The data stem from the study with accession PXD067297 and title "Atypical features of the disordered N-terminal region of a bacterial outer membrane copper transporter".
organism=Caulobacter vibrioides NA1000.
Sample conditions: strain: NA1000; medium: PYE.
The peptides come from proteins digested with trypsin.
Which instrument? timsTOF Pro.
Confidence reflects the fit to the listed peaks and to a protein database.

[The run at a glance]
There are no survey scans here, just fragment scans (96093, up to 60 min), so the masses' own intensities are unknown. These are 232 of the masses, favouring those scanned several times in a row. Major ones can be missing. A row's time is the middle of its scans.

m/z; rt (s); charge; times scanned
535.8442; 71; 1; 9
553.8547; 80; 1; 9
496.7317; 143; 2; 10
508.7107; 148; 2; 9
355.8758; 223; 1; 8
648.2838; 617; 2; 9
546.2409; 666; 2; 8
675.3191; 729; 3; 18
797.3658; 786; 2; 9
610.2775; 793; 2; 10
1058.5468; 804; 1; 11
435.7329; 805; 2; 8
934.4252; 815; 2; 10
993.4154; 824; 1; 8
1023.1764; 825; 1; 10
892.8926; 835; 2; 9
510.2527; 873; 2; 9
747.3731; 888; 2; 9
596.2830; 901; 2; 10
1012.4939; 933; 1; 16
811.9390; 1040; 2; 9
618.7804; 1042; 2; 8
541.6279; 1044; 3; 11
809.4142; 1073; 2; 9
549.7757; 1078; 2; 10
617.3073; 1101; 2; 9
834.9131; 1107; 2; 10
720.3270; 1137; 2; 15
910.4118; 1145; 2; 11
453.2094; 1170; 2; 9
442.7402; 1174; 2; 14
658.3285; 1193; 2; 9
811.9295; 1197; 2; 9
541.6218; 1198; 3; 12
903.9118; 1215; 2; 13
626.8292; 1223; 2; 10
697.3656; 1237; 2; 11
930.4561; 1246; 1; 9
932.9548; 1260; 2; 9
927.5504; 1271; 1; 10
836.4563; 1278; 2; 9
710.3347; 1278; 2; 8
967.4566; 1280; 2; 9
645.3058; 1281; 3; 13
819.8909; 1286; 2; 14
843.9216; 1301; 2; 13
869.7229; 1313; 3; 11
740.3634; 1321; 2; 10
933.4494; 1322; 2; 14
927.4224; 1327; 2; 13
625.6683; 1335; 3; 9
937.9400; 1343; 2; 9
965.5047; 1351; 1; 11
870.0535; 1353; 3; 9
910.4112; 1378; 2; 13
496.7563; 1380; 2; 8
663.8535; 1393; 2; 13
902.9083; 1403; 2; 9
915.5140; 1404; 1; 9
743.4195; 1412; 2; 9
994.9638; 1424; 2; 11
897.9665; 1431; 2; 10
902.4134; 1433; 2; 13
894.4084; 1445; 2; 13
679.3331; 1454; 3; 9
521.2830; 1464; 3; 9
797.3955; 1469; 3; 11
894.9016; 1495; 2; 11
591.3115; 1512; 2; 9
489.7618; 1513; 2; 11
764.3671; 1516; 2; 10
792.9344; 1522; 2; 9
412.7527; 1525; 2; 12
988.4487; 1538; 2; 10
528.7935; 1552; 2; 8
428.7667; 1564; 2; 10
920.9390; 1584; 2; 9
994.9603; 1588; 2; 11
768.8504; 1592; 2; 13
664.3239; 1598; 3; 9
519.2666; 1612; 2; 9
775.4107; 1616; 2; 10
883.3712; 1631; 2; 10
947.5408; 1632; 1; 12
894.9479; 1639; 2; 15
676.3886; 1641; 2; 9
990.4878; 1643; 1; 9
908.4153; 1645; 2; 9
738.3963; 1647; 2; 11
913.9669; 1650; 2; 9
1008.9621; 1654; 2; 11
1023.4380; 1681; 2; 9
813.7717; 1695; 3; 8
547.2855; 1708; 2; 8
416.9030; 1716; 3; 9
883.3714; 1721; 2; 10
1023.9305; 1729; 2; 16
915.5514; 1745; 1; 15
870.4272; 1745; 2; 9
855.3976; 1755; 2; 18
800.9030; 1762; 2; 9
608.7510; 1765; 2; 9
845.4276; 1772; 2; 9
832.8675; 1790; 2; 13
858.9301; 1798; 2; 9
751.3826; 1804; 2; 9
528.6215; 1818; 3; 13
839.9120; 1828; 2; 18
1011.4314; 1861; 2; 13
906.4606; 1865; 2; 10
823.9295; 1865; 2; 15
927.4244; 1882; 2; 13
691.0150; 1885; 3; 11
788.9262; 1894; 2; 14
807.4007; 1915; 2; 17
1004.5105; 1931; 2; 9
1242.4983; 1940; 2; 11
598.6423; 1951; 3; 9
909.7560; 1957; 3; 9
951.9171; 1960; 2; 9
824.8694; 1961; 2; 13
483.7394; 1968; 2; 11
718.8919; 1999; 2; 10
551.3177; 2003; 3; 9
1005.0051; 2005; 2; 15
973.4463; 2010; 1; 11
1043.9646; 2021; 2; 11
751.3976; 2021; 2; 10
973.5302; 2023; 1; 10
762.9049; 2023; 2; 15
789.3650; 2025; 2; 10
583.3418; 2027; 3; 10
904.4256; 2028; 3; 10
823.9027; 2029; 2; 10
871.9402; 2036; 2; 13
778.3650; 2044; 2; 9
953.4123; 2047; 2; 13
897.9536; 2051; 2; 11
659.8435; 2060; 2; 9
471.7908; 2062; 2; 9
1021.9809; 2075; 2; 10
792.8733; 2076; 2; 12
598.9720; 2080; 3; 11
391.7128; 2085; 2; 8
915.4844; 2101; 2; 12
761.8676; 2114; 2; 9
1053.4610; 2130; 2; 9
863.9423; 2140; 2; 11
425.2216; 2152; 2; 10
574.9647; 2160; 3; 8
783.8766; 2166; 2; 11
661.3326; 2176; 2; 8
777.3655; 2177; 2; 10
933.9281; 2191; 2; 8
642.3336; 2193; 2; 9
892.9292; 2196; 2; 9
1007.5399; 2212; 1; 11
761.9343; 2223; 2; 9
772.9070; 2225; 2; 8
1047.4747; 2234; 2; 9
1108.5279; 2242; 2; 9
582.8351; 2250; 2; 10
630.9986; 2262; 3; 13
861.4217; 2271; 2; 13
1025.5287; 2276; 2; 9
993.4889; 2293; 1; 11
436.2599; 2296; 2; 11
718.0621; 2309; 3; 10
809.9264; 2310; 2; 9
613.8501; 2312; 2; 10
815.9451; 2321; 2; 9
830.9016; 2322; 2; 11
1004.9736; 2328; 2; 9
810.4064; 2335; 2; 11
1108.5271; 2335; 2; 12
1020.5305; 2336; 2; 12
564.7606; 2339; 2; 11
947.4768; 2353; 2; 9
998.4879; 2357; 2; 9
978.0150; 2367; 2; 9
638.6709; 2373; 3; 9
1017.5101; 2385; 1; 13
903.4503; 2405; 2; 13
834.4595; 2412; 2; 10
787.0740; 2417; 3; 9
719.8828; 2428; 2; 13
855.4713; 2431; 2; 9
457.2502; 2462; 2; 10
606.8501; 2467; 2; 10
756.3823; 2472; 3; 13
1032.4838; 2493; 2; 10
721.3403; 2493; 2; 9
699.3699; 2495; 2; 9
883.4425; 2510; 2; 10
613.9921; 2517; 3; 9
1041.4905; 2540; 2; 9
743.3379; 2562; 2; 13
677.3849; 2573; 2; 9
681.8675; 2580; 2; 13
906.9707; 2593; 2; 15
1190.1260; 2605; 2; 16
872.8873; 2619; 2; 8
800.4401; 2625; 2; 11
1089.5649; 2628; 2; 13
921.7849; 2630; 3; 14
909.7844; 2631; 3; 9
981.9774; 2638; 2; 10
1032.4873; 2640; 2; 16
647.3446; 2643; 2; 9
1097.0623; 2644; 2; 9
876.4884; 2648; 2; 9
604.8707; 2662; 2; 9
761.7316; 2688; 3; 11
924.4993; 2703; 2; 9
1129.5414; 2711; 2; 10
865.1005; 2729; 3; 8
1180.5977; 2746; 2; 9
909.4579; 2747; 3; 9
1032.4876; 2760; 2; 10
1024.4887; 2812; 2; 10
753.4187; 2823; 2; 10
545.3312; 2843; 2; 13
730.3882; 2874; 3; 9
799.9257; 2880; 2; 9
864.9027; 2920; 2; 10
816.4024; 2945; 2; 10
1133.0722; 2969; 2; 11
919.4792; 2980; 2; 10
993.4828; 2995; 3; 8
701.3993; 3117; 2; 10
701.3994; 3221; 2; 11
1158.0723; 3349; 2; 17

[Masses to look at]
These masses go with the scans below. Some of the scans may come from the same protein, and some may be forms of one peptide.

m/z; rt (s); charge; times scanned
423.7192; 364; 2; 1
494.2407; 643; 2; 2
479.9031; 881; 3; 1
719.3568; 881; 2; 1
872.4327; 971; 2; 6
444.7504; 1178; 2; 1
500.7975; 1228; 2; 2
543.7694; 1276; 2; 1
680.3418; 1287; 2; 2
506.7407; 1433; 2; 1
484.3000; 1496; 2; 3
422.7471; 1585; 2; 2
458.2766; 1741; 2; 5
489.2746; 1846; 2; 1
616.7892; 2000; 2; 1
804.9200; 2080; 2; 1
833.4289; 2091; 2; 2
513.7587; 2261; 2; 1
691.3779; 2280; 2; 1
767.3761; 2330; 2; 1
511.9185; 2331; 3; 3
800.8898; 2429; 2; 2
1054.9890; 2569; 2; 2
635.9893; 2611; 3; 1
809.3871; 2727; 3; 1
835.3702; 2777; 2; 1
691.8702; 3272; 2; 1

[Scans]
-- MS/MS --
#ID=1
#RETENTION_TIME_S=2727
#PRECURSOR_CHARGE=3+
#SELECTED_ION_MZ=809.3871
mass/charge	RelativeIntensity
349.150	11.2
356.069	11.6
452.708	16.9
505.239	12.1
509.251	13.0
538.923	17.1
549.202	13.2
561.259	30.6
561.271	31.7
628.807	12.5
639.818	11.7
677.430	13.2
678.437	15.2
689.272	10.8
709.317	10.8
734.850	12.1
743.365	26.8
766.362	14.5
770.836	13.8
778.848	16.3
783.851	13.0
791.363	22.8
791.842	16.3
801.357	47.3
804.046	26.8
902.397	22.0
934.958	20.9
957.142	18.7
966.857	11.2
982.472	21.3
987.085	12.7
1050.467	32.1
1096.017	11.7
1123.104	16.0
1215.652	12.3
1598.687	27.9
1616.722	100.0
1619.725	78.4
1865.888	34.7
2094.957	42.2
Fragment assignments: {"743.365": "y7", "1050.467": "y9", "1865.888": "y16", "2094.957": "y18", "561.271": "b5", "1096.017": "y19-NH3^2+"}
Interpretation: FALDNPNTYQLVFC[Carbamidomethyl]STGDHVK (0.60)
Protein: TetR-family transcriptional regulator (CCNA_01248, A0A0H3C8Z6), if the peptide is right

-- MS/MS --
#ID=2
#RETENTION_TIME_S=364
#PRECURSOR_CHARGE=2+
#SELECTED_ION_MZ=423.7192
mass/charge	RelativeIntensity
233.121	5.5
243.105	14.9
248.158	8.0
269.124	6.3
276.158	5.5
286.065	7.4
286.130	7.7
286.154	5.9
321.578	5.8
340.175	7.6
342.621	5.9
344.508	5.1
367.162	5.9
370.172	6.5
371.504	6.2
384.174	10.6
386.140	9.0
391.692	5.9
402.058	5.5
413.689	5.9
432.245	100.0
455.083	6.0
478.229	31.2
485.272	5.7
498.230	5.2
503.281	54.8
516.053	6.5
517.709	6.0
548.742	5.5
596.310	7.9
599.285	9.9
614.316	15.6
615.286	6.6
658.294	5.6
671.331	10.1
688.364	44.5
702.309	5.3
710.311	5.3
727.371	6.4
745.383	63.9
Fragment assignments: {"248.158": "y2", "432.245": "y4", "503.281": "y5", "688.364": "y7", "745.383": "y8", "599.285": "b7", "485.272": "y5-H2O", "614.316": "y6-NH3", "671.331": "y7-NH3", "727.371": "y8-H2O"}
Interpretation: TGGQAPSTK (0.99)
Protein: Imidazoleglycerol-phosphate dehydratase (hisB, B8GW12)

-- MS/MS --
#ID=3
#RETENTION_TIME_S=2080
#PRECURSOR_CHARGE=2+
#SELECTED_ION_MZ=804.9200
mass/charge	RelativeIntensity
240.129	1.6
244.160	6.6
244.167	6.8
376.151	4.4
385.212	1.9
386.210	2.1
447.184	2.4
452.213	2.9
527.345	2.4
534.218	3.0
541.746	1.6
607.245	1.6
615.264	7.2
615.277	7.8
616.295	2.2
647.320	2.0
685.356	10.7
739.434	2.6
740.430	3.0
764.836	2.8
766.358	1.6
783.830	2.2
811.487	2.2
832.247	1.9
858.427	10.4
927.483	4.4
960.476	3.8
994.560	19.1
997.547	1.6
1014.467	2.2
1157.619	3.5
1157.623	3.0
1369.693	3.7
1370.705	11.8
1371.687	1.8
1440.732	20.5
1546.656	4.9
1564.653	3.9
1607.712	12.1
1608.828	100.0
Fragment assignments: {"244.167": "y2", "527.345": "y5", "739.434": "y7", "994.560": "y10", "1157.619": "y11", "1369.693": "y13", "685.356": "y13^2+", "1440.732": "y14", "452.213": "b5", "615.277": "b6", "1608.828": "parent", "376.151": "internal PDY", "447.184": "internal APDY"}
Interpretation: PAAPDYPSAPDLVAPK (0.90)
Protein: Bifunctional purine biosynthesis protein PurH (purH, Q9ABY4)

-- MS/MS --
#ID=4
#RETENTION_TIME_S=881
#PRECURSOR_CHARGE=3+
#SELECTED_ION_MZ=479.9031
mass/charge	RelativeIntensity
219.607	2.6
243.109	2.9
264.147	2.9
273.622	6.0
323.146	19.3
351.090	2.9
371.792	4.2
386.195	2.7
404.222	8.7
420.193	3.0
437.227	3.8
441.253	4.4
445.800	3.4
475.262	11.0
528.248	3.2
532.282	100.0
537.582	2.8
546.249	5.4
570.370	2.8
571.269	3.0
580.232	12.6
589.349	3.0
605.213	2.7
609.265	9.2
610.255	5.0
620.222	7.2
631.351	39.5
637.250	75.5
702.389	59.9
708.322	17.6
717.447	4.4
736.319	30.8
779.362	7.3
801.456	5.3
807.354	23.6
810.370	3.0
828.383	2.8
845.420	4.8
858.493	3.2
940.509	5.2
Fragment assignments: {"404.222": "y3", "475.262": "y4", "532.282": "y5", "631.351": "y6", "702.389": "y7", "801.456": "y8", "323.146": "b3", "420.193": "b4", "580.232": "b5", "637.250": "b6", "736.319": "b7", "807.354": "b8", "620.222": "b6-NH3", "708.322": "a7", "779.362": "a8"}
Interpretation: HANPC[Carbamidomethyl]GVAVGATQR (0.99)
Protein: Bifunctional purine biosynthesis protein PurH (purH, Q9ABY4)

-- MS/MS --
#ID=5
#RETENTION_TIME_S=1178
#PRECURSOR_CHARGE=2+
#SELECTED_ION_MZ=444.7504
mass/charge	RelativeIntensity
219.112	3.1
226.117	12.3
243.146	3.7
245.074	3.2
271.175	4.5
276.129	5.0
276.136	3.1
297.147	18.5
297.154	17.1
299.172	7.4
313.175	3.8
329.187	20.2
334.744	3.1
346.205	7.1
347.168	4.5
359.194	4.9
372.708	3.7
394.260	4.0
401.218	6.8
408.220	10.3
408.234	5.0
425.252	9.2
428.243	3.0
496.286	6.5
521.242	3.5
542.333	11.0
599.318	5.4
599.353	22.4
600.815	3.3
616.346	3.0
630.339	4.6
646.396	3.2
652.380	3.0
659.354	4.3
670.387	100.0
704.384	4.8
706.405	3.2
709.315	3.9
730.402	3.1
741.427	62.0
Fragment assignments: {"346.205": "y3", "542.333": "y5", "599.353": "y6", "670.387": "y7", "741.427": "y8", "219.112": "b2", "347.168": "b4", "329.187": "y3-NH3", "425.252": "y4-H2O", "226.117": "internal PQ", "297.154": "internal PQA", "299.172": "internal AAGV"}
Interpretation: FAAGVPQAK (0.99)
Protein: D-galactose 1-dehydrogenase (CCNA_01018, A0A0H3C753)

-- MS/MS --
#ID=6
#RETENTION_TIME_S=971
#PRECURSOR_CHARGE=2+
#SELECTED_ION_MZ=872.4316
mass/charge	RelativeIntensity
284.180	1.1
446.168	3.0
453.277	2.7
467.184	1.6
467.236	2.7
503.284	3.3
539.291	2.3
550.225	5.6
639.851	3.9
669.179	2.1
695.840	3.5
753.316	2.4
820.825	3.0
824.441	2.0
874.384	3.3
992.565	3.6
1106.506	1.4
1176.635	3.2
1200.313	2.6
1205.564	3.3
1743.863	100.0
Fragment assignments: no assignments
Interpretation: no confident match

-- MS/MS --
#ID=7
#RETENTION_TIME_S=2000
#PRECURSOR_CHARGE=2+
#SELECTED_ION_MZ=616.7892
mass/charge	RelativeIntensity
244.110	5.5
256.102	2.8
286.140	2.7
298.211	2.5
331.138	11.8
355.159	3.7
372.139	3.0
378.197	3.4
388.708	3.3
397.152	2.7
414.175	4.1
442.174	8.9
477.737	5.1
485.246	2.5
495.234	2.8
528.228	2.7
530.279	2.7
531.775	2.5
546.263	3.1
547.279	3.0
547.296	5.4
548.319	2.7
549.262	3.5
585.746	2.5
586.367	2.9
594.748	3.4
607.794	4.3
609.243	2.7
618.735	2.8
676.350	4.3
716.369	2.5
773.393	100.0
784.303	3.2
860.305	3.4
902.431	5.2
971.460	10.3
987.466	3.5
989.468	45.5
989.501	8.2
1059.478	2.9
Fragment assignments: {"547.296": "y4", "676.350": "y5", "773.393": "y6", "902.431": "y7", "989.468": "y8", "495.234": "y8^2+", "244.110": "b2", "331.138": "b3", "530.279": "y4-NH3", "378.197": "y6-H2O^2+", "971.460": "y8-H2O", "442.174": "b4-H2O", "607.794": "parent-H2O^2+", "355.159": "internal PEQ"}
Interpretation: GWSEPEQLMR (0.99)
Protein: TetR-family transcriptional regulator (CCNA_01248, A0A0H3C8Z6)

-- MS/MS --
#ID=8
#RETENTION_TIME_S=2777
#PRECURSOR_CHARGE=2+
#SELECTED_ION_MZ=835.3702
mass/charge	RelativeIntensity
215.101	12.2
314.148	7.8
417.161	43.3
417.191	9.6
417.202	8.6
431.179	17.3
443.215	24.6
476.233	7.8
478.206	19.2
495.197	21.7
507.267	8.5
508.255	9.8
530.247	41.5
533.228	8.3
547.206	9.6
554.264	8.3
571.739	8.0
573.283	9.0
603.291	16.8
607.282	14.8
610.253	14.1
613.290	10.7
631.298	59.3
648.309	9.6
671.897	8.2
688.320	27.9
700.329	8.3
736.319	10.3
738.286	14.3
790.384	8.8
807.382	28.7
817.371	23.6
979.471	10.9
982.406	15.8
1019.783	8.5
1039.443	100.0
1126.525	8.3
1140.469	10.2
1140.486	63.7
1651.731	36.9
Fragment assignments: {"478.206": "y4", "738.286": "y6", "982.406": "y8", "1039.443": "y9", "1140.486": "y10", "215.101": "b2", "417.161": "b4", "530.247": "b5", "631.298": "b6", "688.320": "b7", "613.290": "b6-H2O", "817.371": "b8-H2O"}
Interpretation: DVSDLTGFPEMMDGR (0.90)
Protein: Bifunctional purine biosynthesis protein PurH (purH, Q9ABY4)

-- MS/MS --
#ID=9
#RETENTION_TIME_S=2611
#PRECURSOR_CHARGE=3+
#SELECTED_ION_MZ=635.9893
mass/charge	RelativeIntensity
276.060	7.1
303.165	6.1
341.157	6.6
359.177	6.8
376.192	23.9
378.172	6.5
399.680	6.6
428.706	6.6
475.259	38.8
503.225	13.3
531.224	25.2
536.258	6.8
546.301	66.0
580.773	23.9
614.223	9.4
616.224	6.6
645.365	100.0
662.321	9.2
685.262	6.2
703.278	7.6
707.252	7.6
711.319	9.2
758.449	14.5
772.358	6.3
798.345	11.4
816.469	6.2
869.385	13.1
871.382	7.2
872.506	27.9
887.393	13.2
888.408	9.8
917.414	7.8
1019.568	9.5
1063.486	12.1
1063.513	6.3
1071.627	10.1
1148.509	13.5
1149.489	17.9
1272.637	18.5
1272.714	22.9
Fragment assignments: {"376.192": "y3", "475.259": "y4", "546.301": "y5", "645.365": "y6", "758.449": "y7", "872.506": "y9", "1019.568": "y10", "531.224": "b5", "887.393": "b9", "1148.509": "b12", "711.319": "b7-H2O", "798.345": "b8-H2O", "869.385": "b9-H2O"}
Interpretation: ALAC[Carbamidomethyl]DPTSAFGGIVAVNSR (0.90)
Protein: Bifunctional purine biosynthesis protein PurH (purH, Q9ABY4)

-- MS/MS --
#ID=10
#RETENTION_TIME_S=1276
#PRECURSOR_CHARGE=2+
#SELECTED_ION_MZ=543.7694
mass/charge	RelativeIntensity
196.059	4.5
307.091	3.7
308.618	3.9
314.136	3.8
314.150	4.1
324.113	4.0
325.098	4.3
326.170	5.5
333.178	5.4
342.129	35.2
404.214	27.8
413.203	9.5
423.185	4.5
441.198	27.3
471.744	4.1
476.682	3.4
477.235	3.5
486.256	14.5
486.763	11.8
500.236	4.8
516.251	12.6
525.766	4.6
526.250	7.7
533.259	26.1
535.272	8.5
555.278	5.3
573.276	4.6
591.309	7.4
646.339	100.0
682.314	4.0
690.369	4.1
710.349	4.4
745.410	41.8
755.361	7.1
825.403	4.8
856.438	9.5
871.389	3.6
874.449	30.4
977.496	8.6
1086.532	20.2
Fragment assignments: {"333.178": "y3", "404.214": "y4", "533.259": "y5", "646.339": "y6", "745.410": "y7", "874.449": "y8", "486.256": "y9^2+", "342.129": "b3", "441.198": "b4", "825.403": "b8", "856.438": "y8-H2O", "324.113": "b3-H2O", "423.185": "b4-H2O", "314.136": "a3", "413.203": "a4", "1086.532": "parent", "326.170": "internal PEV"}
Interpretation: DPEVIEAADK (0.99)
Protein: Bifunctional purine biosynthesis protein PurH (purH, Q9ABY4)

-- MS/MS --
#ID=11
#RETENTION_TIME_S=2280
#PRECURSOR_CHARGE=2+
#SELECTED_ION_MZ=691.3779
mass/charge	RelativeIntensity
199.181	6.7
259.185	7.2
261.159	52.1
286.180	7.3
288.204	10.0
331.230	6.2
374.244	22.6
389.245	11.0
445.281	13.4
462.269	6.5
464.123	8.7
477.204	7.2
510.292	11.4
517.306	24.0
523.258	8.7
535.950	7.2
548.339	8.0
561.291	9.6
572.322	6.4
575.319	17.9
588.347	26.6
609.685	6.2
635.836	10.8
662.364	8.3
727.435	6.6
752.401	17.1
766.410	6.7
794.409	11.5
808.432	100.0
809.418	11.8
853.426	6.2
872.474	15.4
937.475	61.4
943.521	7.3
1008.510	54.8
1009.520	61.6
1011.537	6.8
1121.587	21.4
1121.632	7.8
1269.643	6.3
Fragment assignments: {"288.204": "y2", "389.245": "y3", "517.306": "y5", "588.347": "y6", "808.432": "y8", "937.475": "y9", "1008.510": "y10", "1121.587": "y11", "261.159": "b2", "374.244": "b3", "445.281": "b4", "794.409": "b7", "766.410": "a7", "1009.520": "y10 M+1"}
Interpretation: IFIAEGYAGATIR (0.99)
Protein: TetR-family transcriptional regulator (CCNA_01248, A0A0H3C8Z6)

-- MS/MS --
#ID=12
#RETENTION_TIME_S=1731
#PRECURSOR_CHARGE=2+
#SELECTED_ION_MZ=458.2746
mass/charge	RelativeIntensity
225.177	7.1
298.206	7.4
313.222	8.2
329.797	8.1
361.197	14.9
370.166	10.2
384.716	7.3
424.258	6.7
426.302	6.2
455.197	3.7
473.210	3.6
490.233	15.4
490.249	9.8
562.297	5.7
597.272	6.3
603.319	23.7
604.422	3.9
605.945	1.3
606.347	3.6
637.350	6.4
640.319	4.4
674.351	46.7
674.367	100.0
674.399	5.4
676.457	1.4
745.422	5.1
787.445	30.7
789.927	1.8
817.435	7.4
Fragment assignments: {"361.197": "y2", "490.249": "y3", "603.319": "y4", "674.367": "y5", "787.445": "y6", "313.222": "b3", "426.302": "b4", "473.210": "y3-NH3"}
Interpretation: KLAIEWR (0.99)
Protein: D-galactose 1-dehydrogenase (CCNA_01018, A0A0H3C753)

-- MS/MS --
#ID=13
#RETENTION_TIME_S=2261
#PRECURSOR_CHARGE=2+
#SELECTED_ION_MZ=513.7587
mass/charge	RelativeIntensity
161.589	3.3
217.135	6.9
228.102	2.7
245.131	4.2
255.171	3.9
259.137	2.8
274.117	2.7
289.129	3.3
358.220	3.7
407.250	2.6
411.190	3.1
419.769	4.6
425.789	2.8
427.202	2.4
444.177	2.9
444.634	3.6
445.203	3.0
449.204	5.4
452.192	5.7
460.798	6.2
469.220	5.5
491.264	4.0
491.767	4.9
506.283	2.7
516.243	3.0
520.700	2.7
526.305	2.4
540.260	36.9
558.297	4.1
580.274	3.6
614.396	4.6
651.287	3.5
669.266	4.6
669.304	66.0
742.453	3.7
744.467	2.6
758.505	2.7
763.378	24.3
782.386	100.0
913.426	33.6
Fragment assignments: {"469.220": "y3", "540.260": "y4", "669.304": "y5", "782.386": "y6", "913.426": "y7", "245.131": "b2", "358.220": "b3", "558.297": "b5", "289.129": "y2-NH3", "452.192": "y3-NH3", "651.287": "y5-H2O", "217.135": "a2"}
Interpretation: LMLEAYMR (0.99)
Protein: TetR-family transcriptional regulator (CCNA_01248, A0A0H3C8Z6)

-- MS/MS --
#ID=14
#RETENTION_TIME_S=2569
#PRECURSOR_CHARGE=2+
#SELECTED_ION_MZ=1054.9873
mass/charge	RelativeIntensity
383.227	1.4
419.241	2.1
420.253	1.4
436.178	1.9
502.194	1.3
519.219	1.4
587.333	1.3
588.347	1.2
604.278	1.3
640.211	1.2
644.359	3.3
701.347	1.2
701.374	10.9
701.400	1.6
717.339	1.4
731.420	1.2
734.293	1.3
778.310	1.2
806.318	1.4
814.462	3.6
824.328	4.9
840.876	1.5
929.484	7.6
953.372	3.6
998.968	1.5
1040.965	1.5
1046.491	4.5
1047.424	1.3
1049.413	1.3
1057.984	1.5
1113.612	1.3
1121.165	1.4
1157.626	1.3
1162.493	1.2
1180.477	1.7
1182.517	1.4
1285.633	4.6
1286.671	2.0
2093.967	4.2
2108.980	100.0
Fragment assignments: {"419.241": "y3", "587.333": "y5", "644.359": "y6", "701.374": "y7", "814.462": "y8", "929.484": "y9", "1285.633": "y12", "436.178": "b5", "824.328": "b8", "953.372": "b9", "1180.477": "b11", "806.318": "b8-H2O", "1049.413": "b10-H2O", "1162.493": "b11-H2O", "1046.491": "parent-NH3^2+", "2108.980": "parent"}
Interpretation: GGSYAEC[Carbamidomethyl]VENIDIGGPAMIR (0.90)
Protein: Bifunctional purine biosynthesis protein PurH (purH, Q9ABY4)

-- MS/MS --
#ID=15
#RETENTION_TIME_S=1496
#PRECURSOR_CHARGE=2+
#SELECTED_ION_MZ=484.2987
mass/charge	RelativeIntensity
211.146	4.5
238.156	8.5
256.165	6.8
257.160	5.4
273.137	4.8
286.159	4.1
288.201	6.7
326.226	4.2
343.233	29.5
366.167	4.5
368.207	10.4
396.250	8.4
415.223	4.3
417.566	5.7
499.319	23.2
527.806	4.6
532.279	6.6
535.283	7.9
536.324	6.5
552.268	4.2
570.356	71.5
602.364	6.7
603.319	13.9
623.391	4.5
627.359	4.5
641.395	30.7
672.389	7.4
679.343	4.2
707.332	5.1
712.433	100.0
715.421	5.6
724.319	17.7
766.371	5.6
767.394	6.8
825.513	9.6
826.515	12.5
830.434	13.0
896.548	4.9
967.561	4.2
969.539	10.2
Fragment assignments: {"343.233": "y3", "499.319": "y5", "570.356": "y6", "641.395": "y7", "712.433": "y8", "825.513": "y9", "896.548": "y10", "256.165": "b3", "238.156": "b3-H2O"}
Interpretation: AAIAAAGVPVK (0.99)
Protein: Bifunctional purine biosynthesis protein PurH (purH, Q9ABY4)

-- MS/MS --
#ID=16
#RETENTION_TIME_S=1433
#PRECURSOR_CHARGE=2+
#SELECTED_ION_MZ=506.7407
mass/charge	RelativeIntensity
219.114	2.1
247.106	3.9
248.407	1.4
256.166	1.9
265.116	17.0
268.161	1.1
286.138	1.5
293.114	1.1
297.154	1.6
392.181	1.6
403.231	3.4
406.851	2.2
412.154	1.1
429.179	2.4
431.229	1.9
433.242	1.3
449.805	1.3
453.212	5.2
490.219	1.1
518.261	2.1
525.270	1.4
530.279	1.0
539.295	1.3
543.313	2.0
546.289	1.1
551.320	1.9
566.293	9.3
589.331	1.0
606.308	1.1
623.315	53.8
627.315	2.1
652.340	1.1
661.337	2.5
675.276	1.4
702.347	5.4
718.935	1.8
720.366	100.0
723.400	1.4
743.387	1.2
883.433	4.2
Fragment assignments: {"453.212": "y3", "566.293": "y4", "623.315": "y5", "720.366": "y6", "883.433": "y7", "293.114": "b2", "702.347": "y6-H2O", "429.179": "b4-H2O", "265.116": "a2", "392.181": "internal LYD", "431.229": "internal YPGL"}
Interpretation: EYPGLYDR (0.99)
Protein: D-galactose 1-dehydrogenase (CCNA_01018, A0A0H3C753)

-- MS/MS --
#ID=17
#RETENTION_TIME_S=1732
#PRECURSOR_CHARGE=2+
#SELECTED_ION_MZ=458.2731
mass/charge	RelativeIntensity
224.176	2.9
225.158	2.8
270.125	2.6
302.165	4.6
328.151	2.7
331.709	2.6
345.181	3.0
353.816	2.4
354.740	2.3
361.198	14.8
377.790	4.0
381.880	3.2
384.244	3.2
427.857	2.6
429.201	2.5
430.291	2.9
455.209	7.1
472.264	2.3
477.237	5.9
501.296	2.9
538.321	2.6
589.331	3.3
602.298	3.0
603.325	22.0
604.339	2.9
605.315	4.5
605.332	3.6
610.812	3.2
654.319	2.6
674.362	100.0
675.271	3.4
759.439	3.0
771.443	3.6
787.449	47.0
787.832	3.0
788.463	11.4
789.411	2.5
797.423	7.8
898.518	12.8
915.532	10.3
The same precursor as scan 12 and at about the same time. Shared peaks include scan 12's y2, y4, y5 and y6.
Fragment assignments: {"361.198": "y2", "603.325": "y4", "302.165": "y4^2+", "674.362": "y5", "787.449": "y6", "224.176": "b2-H2O", "225.158": "b2-NH3", "538.321": "b5-NH3"}
Interpretation: KLAIEWR (0.98)
Protein: D-galactose 1-dehydrogenase (CCNA_01018, A0A0H3C753)

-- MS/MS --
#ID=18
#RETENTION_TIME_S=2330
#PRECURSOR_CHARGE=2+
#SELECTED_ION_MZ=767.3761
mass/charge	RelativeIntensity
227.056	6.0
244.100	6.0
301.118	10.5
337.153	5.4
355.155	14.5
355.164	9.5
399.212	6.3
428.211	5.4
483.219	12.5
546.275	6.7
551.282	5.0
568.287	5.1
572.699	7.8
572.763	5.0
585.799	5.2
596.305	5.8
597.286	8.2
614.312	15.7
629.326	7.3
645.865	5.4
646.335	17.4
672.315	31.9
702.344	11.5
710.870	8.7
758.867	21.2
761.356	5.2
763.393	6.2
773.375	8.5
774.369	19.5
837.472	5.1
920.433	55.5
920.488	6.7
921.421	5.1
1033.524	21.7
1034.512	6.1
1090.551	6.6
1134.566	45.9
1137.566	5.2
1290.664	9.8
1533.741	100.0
Fragment assignments: {"399.212": "y3", "672.315": "y5", "773.375": "y6", "920.433": "y7", "1033.524": "y8", "1134.566": "y9", "1290.664": "y11", "301.118": "b3", "614.312": "b6", "483.219": "b5-H2O", "596.305": "b6-H2O", "597.286": "b6-NH3", "758.867": "parent-NH3^2+", "1533.741": "parent"}
Interpretation: DQGVTLFTSWHSR (0.99)
Protein: D-galactose 1-dehydrogenase (CCNA_01018, A0A0H3C753)

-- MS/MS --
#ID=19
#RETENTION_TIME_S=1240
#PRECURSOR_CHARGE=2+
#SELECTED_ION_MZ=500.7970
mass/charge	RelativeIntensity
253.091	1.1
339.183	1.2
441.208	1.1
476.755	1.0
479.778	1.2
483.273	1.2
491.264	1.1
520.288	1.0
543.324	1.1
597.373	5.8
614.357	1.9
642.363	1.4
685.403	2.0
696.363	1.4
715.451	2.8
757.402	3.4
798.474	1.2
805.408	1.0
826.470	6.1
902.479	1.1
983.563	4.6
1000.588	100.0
Fragment assignments: {"715.451": "y7", "642.363": "b6", "826.470": "b8", "597.373": "y6-NH3", "441.208": "b4-NH3", "696.363": "b7-NH3", "614.357": "a6", "1000.588": "parent"}
Interpretation: RETALAALR (0.90)
Protein: D-galactose 1-dehydrogenase (CCNA_01018, A0A0H3C753)

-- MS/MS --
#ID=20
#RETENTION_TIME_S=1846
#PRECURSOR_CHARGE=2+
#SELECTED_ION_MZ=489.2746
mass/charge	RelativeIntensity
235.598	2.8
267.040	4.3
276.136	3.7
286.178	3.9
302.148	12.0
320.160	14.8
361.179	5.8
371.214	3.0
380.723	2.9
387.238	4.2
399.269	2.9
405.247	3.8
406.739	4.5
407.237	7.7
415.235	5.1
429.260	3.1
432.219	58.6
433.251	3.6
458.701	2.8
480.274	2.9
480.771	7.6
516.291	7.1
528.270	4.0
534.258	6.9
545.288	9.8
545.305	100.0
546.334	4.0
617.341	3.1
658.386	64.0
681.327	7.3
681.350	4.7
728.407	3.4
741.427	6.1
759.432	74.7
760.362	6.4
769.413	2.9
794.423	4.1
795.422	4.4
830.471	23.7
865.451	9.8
Fragment assignments: {"361.179": "y3", "432.219": "y4", "545.305": "y5", "658.386": "y6", "759.432": "y7", "830.471": "y8", "320.160": "b3", "546.334": "b5", "528.270": "y5-NH3", "741.427": "y7-H2O", "371.214": "y7-H2O^2+", "406.739": "y8-H2O^2+", "302.148": "b3-H2O", "415.235": "b4-H2O", "480.274": "parent-H2O^2+", "286.178": "internal ATL"}
Interpretation: FATLIAEGR (0.99)
Protein: D-galactose 1-dehydrogenase (CCNA_01018, A0A0H3C753)

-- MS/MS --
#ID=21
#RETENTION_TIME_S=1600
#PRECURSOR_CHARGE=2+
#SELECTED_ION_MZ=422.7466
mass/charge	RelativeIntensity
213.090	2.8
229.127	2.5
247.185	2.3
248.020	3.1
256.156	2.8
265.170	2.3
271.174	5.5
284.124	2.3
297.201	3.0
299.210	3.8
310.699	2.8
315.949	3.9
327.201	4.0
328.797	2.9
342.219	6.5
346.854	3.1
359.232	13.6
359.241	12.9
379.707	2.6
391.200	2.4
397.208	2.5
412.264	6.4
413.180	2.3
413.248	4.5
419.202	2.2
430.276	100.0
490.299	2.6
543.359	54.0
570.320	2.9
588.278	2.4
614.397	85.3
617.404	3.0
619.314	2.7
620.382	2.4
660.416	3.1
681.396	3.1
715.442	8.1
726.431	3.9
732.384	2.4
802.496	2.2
Fragment assignments: {"359.241": "y3", "430.276": "y4", "543.359": "y5", "614.397": "y6", "715.442": "y7", "271.174": "y2-NH3", "342.219": "y3-NH3", "412.264": "y4-H2O", "413.248": "y4-NH3", "213.090": "b2-H2O", "284.124": "b3-H2O", "397.208": "b4-H2O", "327.201": "internal ALAA"}
Interpretation: ETALAALR (0.99)
Protein: D-galactose 1-dehydrogenase (CCNA_01018, A0A0H3C753)

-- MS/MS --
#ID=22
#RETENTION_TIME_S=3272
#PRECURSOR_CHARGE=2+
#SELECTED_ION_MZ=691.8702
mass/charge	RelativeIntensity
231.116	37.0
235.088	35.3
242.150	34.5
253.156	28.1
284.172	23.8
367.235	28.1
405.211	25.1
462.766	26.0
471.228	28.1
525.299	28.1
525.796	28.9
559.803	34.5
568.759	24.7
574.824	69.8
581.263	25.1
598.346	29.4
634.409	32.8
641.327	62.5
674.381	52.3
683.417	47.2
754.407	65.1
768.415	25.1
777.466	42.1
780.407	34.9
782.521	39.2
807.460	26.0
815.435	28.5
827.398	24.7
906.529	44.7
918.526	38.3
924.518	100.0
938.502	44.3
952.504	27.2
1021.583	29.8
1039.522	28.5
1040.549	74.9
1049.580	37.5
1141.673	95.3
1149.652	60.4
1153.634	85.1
Fragment assignments: {"235.088": "y2", "641.327": "y6", "754.407": "y7", "924.518": "y9", "462.766": "y9^2+", "1039.522": "y10", "231.116": "b2", "1049.580": "b10", "525.299": "b10^2+", "574.824": "b11^2+", "1021.583": "a10", "525.796": "b10^2+ M+1"}
Interpretation: VMLDGLLHGLVTD (0.99)
Protein: TetR-family transcriptional regulator (CCNA_01248, A0A0H3C8Z6)

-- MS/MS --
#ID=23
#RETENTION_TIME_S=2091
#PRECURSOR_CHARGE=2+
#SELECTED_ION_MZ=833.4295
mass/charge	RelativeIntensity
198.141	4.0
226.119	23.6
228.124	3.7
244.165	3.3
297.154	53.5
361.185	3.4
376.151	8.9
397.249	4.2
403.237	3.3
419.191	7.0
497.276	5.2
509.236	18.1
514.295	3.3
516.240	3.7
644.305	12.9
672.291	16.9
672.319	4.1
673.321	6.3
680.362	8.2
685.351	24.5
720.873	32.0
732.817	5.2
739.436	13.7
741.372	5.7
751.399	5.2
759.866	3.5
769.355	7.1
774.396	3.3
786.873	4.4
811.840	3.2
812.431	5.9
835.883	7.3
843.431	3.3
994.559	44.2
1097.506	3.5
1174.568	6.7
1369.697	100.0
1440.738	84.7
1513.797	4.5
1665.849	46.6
Fragment assignments: {"244.165": "y2", "739.436": "y7", "994.559": "y10", "1369.697": "y13", "685.351": "y13^2+", "1440.738": "y14", "720.873": "y14^2+", "226.119": "b2", "297.154": "b3", "509.236": "b5", "672.291": "b6", "769.355": "b7", "397.249": "y4-NH3", "644.305": "a6", "1665.849": "parent", "376.151": "internal PDY", "419.191": "internal YPSA"}
Interpretation: [Carbamidomethyl]-PAAPDYPSAPDLVAPK (0.40)
Protein: Bifunctional purine biosynthesis protein PurH (purH, Q9ABY4), if the peptide is right

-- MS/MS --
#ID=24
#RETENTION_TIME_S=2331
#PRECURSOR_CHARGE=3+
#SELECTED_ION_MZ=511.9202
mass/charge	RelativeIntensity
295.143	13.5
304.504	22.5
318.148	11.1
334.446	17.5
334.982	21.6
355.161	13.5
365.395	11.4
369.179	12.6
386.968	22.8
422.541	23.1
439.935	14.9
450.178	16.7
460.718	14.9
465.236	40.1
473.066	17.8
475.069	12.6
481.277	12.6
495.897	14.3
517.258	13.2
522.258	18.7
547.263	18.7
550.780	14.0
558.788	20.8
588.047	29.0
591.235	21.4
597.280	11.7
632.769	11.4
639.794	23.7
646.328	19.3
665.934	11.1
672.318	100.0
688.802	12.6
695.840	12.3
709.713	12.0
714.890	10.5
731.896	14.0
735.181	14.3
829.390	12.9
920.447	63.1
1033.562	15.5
Fragment assignments: {"672.318": "y5", "920.447": "y7", "460.718": "y7^2+", "517.258": "y8^2+", "558.788": "y9-H2O^2+", "597.280": "b6-NH3"}
Interpretation: DQGVTLFTSWHSR (0.90)
Protein: D-galactose 1-dehydrogenase (CCNA_01018, A0A0H3C753)

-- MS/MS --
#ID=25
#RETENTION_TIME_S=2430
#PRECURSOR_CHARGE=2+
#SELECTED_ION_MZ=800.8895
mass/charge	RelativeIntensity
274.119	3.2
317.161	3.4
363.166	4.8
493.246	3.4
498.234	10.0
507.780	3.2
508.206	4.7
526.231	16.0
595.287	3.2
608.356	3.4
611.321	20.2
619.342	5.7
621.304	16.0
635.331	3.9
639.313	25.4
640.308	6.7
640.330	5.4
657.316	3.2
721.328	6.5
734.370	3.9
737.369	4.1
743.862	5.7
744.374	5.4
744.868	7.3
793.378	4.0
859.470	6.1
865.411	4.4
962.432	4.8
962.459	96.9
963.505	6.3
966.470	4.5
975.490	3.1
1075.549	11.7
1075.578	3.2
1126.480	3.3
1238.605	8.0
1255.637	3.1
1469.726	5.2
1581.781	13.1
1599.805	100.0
Fragment assignments: {"619.342": "y5", "734.370": "y6", "865.411": "y7", "962.459": "y8", "1075.549": "y9", "1238.605": "y10", "363.166": "b4", "526.231": "b5", "639.313": "b6", "274.119": "b3-H2O", "621.304": "b6-H2O", "498.234": "a5", "611.321": "a6"}
Interpretation: FGSAYIPMDETLTR (0.90)
Protein: Imidazoleglycerol-phosphate dehydratase (hisB, B8GW12)

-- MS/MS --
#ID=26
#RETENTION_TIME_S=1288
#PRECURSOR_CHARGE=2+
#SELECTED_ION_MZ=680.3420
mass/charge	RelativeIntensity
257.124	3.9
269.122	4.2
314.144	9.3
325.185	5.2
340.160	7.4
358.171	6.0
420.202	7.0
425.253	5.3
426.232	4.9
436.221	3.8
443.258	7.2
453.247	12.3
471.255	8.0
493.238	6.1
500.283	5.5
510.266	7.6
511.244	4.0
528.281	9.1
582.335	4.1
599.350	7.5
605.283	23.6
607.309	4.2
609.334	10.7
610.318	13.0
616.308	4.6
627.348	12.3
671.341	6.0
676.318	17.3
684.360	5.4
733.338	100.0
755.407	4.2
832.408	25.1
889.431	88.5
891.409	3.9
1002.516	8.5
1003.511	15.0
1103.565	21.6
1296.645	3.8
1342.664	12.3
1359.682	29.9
Fragment assignments: {"420.202": "y3", "605.283": "y5", "676.318": "y6", "733.338": "y7", "832.408": "y8", "889.431": "y9", "1002.516": "y10", "1103.565": "y11", "616.308": "y12^2+", "257.124": "b3", "358.171": "b4", "471.255": "b5", "528.281": "b6", "627.348": "b7", "684.360": "b8", "755.407": "b9", "607.309": "y12-H2O^2+", "340.160": "b4-H2O", "453.247": "b5-H2O", "510.266": "b6-H2O", "511.244": "b6-NH3", "609.334": "b7-H2O", "610.318": "b7-NH3", "443.258": "a5", "500.283": "a6", "599.350": "a7", "671.341": "parent-H2O^2+", "1359.682": "parent", "314.144": "internal GAGQ"}
Interpretation: AGQTLGVGAGQMNR (0.99)
Protein: Bifunctional purine biosynthesis protein PurH (purH, Q9ABY4)

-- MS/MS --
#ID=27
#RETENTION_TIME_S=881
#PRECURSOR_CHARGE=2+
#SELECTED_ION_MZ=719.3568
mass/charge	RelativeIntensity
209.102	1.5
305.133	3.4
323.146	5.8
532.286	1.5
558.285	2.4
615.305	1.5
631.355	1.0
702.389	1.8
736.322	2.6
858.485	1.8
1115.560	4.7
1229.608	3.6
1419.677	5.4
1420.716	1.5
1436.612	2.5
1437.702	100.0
Same neutral mass as scan 4, in a different charge state and at about the same time. The peaks in common include scan 4's b3, b7, y5, y6 and y7.
Fragment assignments: {"532.286": "y5", "631.355": "y6", "702.389": "y7", "858.485": "y9", "1115.560": "y11", "558.285": "y11^2+", "1229.608": "y12", "615.305": "y12^2+", "209.102": "b2", "323.146": "b3", "736.322": "b7", "305.133": "b3-H2O", "1437.702": "parent"}
Interpretation: HANPC[Carbamidomethyl]GVAVGATQR (0.90)
Protein: Bifunctional purine biosynthesis protein PurH (purH, Q9ABY4)

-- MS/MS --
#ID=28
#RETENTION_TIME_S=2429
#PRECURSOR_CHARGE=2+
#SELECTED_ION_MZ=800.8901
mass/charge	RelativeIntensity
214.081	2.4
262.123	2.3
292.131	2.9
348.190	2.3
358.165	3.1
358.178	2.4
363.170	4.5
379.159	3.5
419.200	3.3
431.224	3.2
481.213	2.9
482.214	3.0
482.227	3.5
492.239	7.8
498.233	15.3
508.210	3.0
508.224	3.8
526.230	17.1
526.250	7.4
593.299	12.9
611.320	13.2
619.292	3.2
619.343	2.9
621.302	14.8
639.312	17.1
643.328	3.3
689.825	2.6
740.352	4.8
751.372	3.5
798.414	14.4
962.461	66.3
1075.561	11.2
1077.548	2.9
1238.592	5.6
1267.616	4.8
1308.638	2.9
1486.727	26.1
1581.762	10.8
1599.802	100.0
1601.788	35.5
Same precursor as scan 25 and at about the same time. Shared peaks include scan 25's b4, b5, b6, y5, y8, y9 and y10.
Fragment assignments: {"619.343": "y5", "962.461": "y8", "1075.561": "y9", "1238.592": "y10", "292.131": "b3", "363.170": "b4", "526.230": "b5", "639.312": "b6", "689.825": "y12-H2O^2+", "508.224": "b5-H2O", "621.302": "b6-H2O", "498.233": "a5", "611.320": "a6", "348.190": "internal AYI", "379.159": "internal GSAY"}
Interpretation: FGSAYIPMDETLTR (0.90)
Protein: Imidazoleglycerol-phosphate dehydratase (hisB, B8GW12)

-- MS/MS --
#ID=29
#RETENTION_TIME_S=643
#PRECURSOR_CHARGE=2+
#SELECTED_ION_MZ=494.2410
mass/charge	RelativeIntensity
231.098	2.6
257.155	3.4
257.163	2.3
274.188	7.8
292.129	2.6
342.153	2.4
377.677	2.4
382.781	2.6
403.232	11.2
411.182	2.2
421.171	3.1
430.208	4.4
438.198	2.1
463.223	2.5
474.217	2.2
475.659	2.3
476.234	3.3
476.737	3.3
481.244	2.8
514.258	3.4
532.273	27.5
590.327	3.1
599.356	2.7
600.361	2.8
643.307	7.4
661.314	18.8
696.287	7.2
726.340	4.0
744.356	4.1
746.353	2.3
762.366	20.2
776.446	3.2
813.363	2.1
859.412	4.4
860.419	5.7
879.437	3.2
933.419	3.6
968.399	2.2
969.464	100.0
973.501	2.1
Fragment assignments: {"274.188": "y2", "403.232": "y3", "532.273": "y4", "661.314": "y5", "762.366": "y6", "859.412": "y7", "430.208": "y7^2+", "813.363": "b7", "257.163": "y2-NH3", "514.258": "y4-H2O", "643.307": "y5-H2O", "744.356": "y6-H2O", "438.198": "b4-H2O", "696.287": "b6-H2O", "231.098": "internal TE"}
Interpretation: QPTEEEVR (0.99)
Protein: Bifunctional purine biosynthesis protein PurH (purH, Q9ABY4)

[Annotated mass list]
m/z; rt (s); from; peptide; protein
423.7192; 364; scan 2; TGGQAPSTK; hisB
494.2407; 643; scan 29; QPTEEEVR; purH
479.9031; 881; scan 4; HANPC[Carbamidomethyl]GVAVGATQR; purH
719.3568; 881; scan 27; HANPC[Carbamidomethyl]GVAVGATQR; purH
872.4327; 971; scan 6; unassigned; -
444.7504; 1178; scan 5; FAAGVPQAK; D-galactose 1-dehydrogenase (A0A0H3C753)
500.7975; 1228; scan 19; RETALAALR; D-galactose 1-dehydrogenase (A0A0H3C753)
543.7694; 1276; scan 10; DPEVIEAADK; purH
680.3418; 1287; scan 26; AGQTLGVGAGQMNR; purH
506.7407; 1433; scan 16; EYPGLYDR; D-galactose 1-dehydrogenase (A0A0H3C753)
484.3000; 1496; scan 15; AAIAAAGVPVK; purH
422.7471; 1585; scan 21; ETALAALR; D-galactose 1-dehydrogenase (A0A0H3C753)
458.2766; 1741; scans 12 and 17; KLAIEWR; D-galactose 1-dehydrogenase (A0A0H3C753)
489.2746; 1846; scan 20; FATLIAEGR; D-galactose 1-dehydrogenase (A0A0H3C753)
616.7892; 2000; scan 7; GWSEPEQLMR; TetR-family transcriptional regulator (A0A0H3C8Z6)
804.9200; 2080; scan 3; PAAPDYPSAPDLVAPK; purH
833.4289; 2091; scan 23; [Carbamidomethyl]-PAAPDYPSAPDLVAPK (only a guess); purH, if the peptide is right
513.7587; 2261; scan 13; LMLEAYMR; TetR-family transcriptional regulator (A0A0H3C8Z6)
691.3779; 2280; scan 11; IFIAEGYAGATIR; TetR-family transcriptional regulator (A0A0H3C8Z6)
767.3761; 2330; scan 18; DQGVTLFTSWHSR; D-galactose 1-dehydrogenase (A0A0H3C753)
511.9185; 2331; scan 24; DQGVTLFTSWHSR; D-galactose 1-dehydrogenase (A0A0H3C753)
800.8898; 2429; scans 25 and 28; FGSAYIPMDETLTR; hisB
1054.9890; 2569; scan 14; GGSYAEC[Carbamidomethyl]VENIDIGGPAMIR; purH
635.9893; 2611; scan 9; ALAC[Carbamidomethyl]DPTSAFGGIVAVNSR; purH
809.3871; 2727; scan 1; FALDNPNTYQLVFC[Carbamidomethyl]STGDHVK (uncertain); TetR-family transcriptional regulator (A0A0H3C8Z6), if the peptide is right
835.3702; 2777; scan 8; DVSDLTGFPEMMDGR; purH
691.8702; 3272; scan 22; VMLDGLLHGLVTD; TetR-family transcriptional regulator (A0A0H3C8Z6)

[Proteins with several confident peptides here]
- Scans 2, 25 and 28: 2 peptides of Imidazoleglycerol-phosphate dehydratase (hisB, B8GW12). These scans cover residues 92-105 and 185-193 of its 196 residues.
- Scans 3, 4, 8, 9, 10, 14, 15, 26, 27 and 29: 9 peptides of Bifunctional purine biosynthesis protein PurH (purH, Q9ABY4). These scans cover residues 2-17, 51-76, 126-145, 288-301, 307-325, 408-415, 437-450 and 505-514 of its 529 residues. Scan 23 may belong here too.
- Scans 5, 12, 16, 17, 18, 19, 20, 21 and 24: 7 peptides of D-galactose 1-dehydrogenase (CCNA_01018, A0A0H3C753). These scans cover residues 72-80, 107-128, 138-144 and 263-279 of its 307 residues.
- Scans 7, 11, 13 and 22: 4 peptides of TetR-family transcriptional regulator (CCNA_01248, A0A0H3C8Z6). These scans cover residues 33-45, 100-107 and 189-211 of its 211 residues. Scan 1 may belong here too.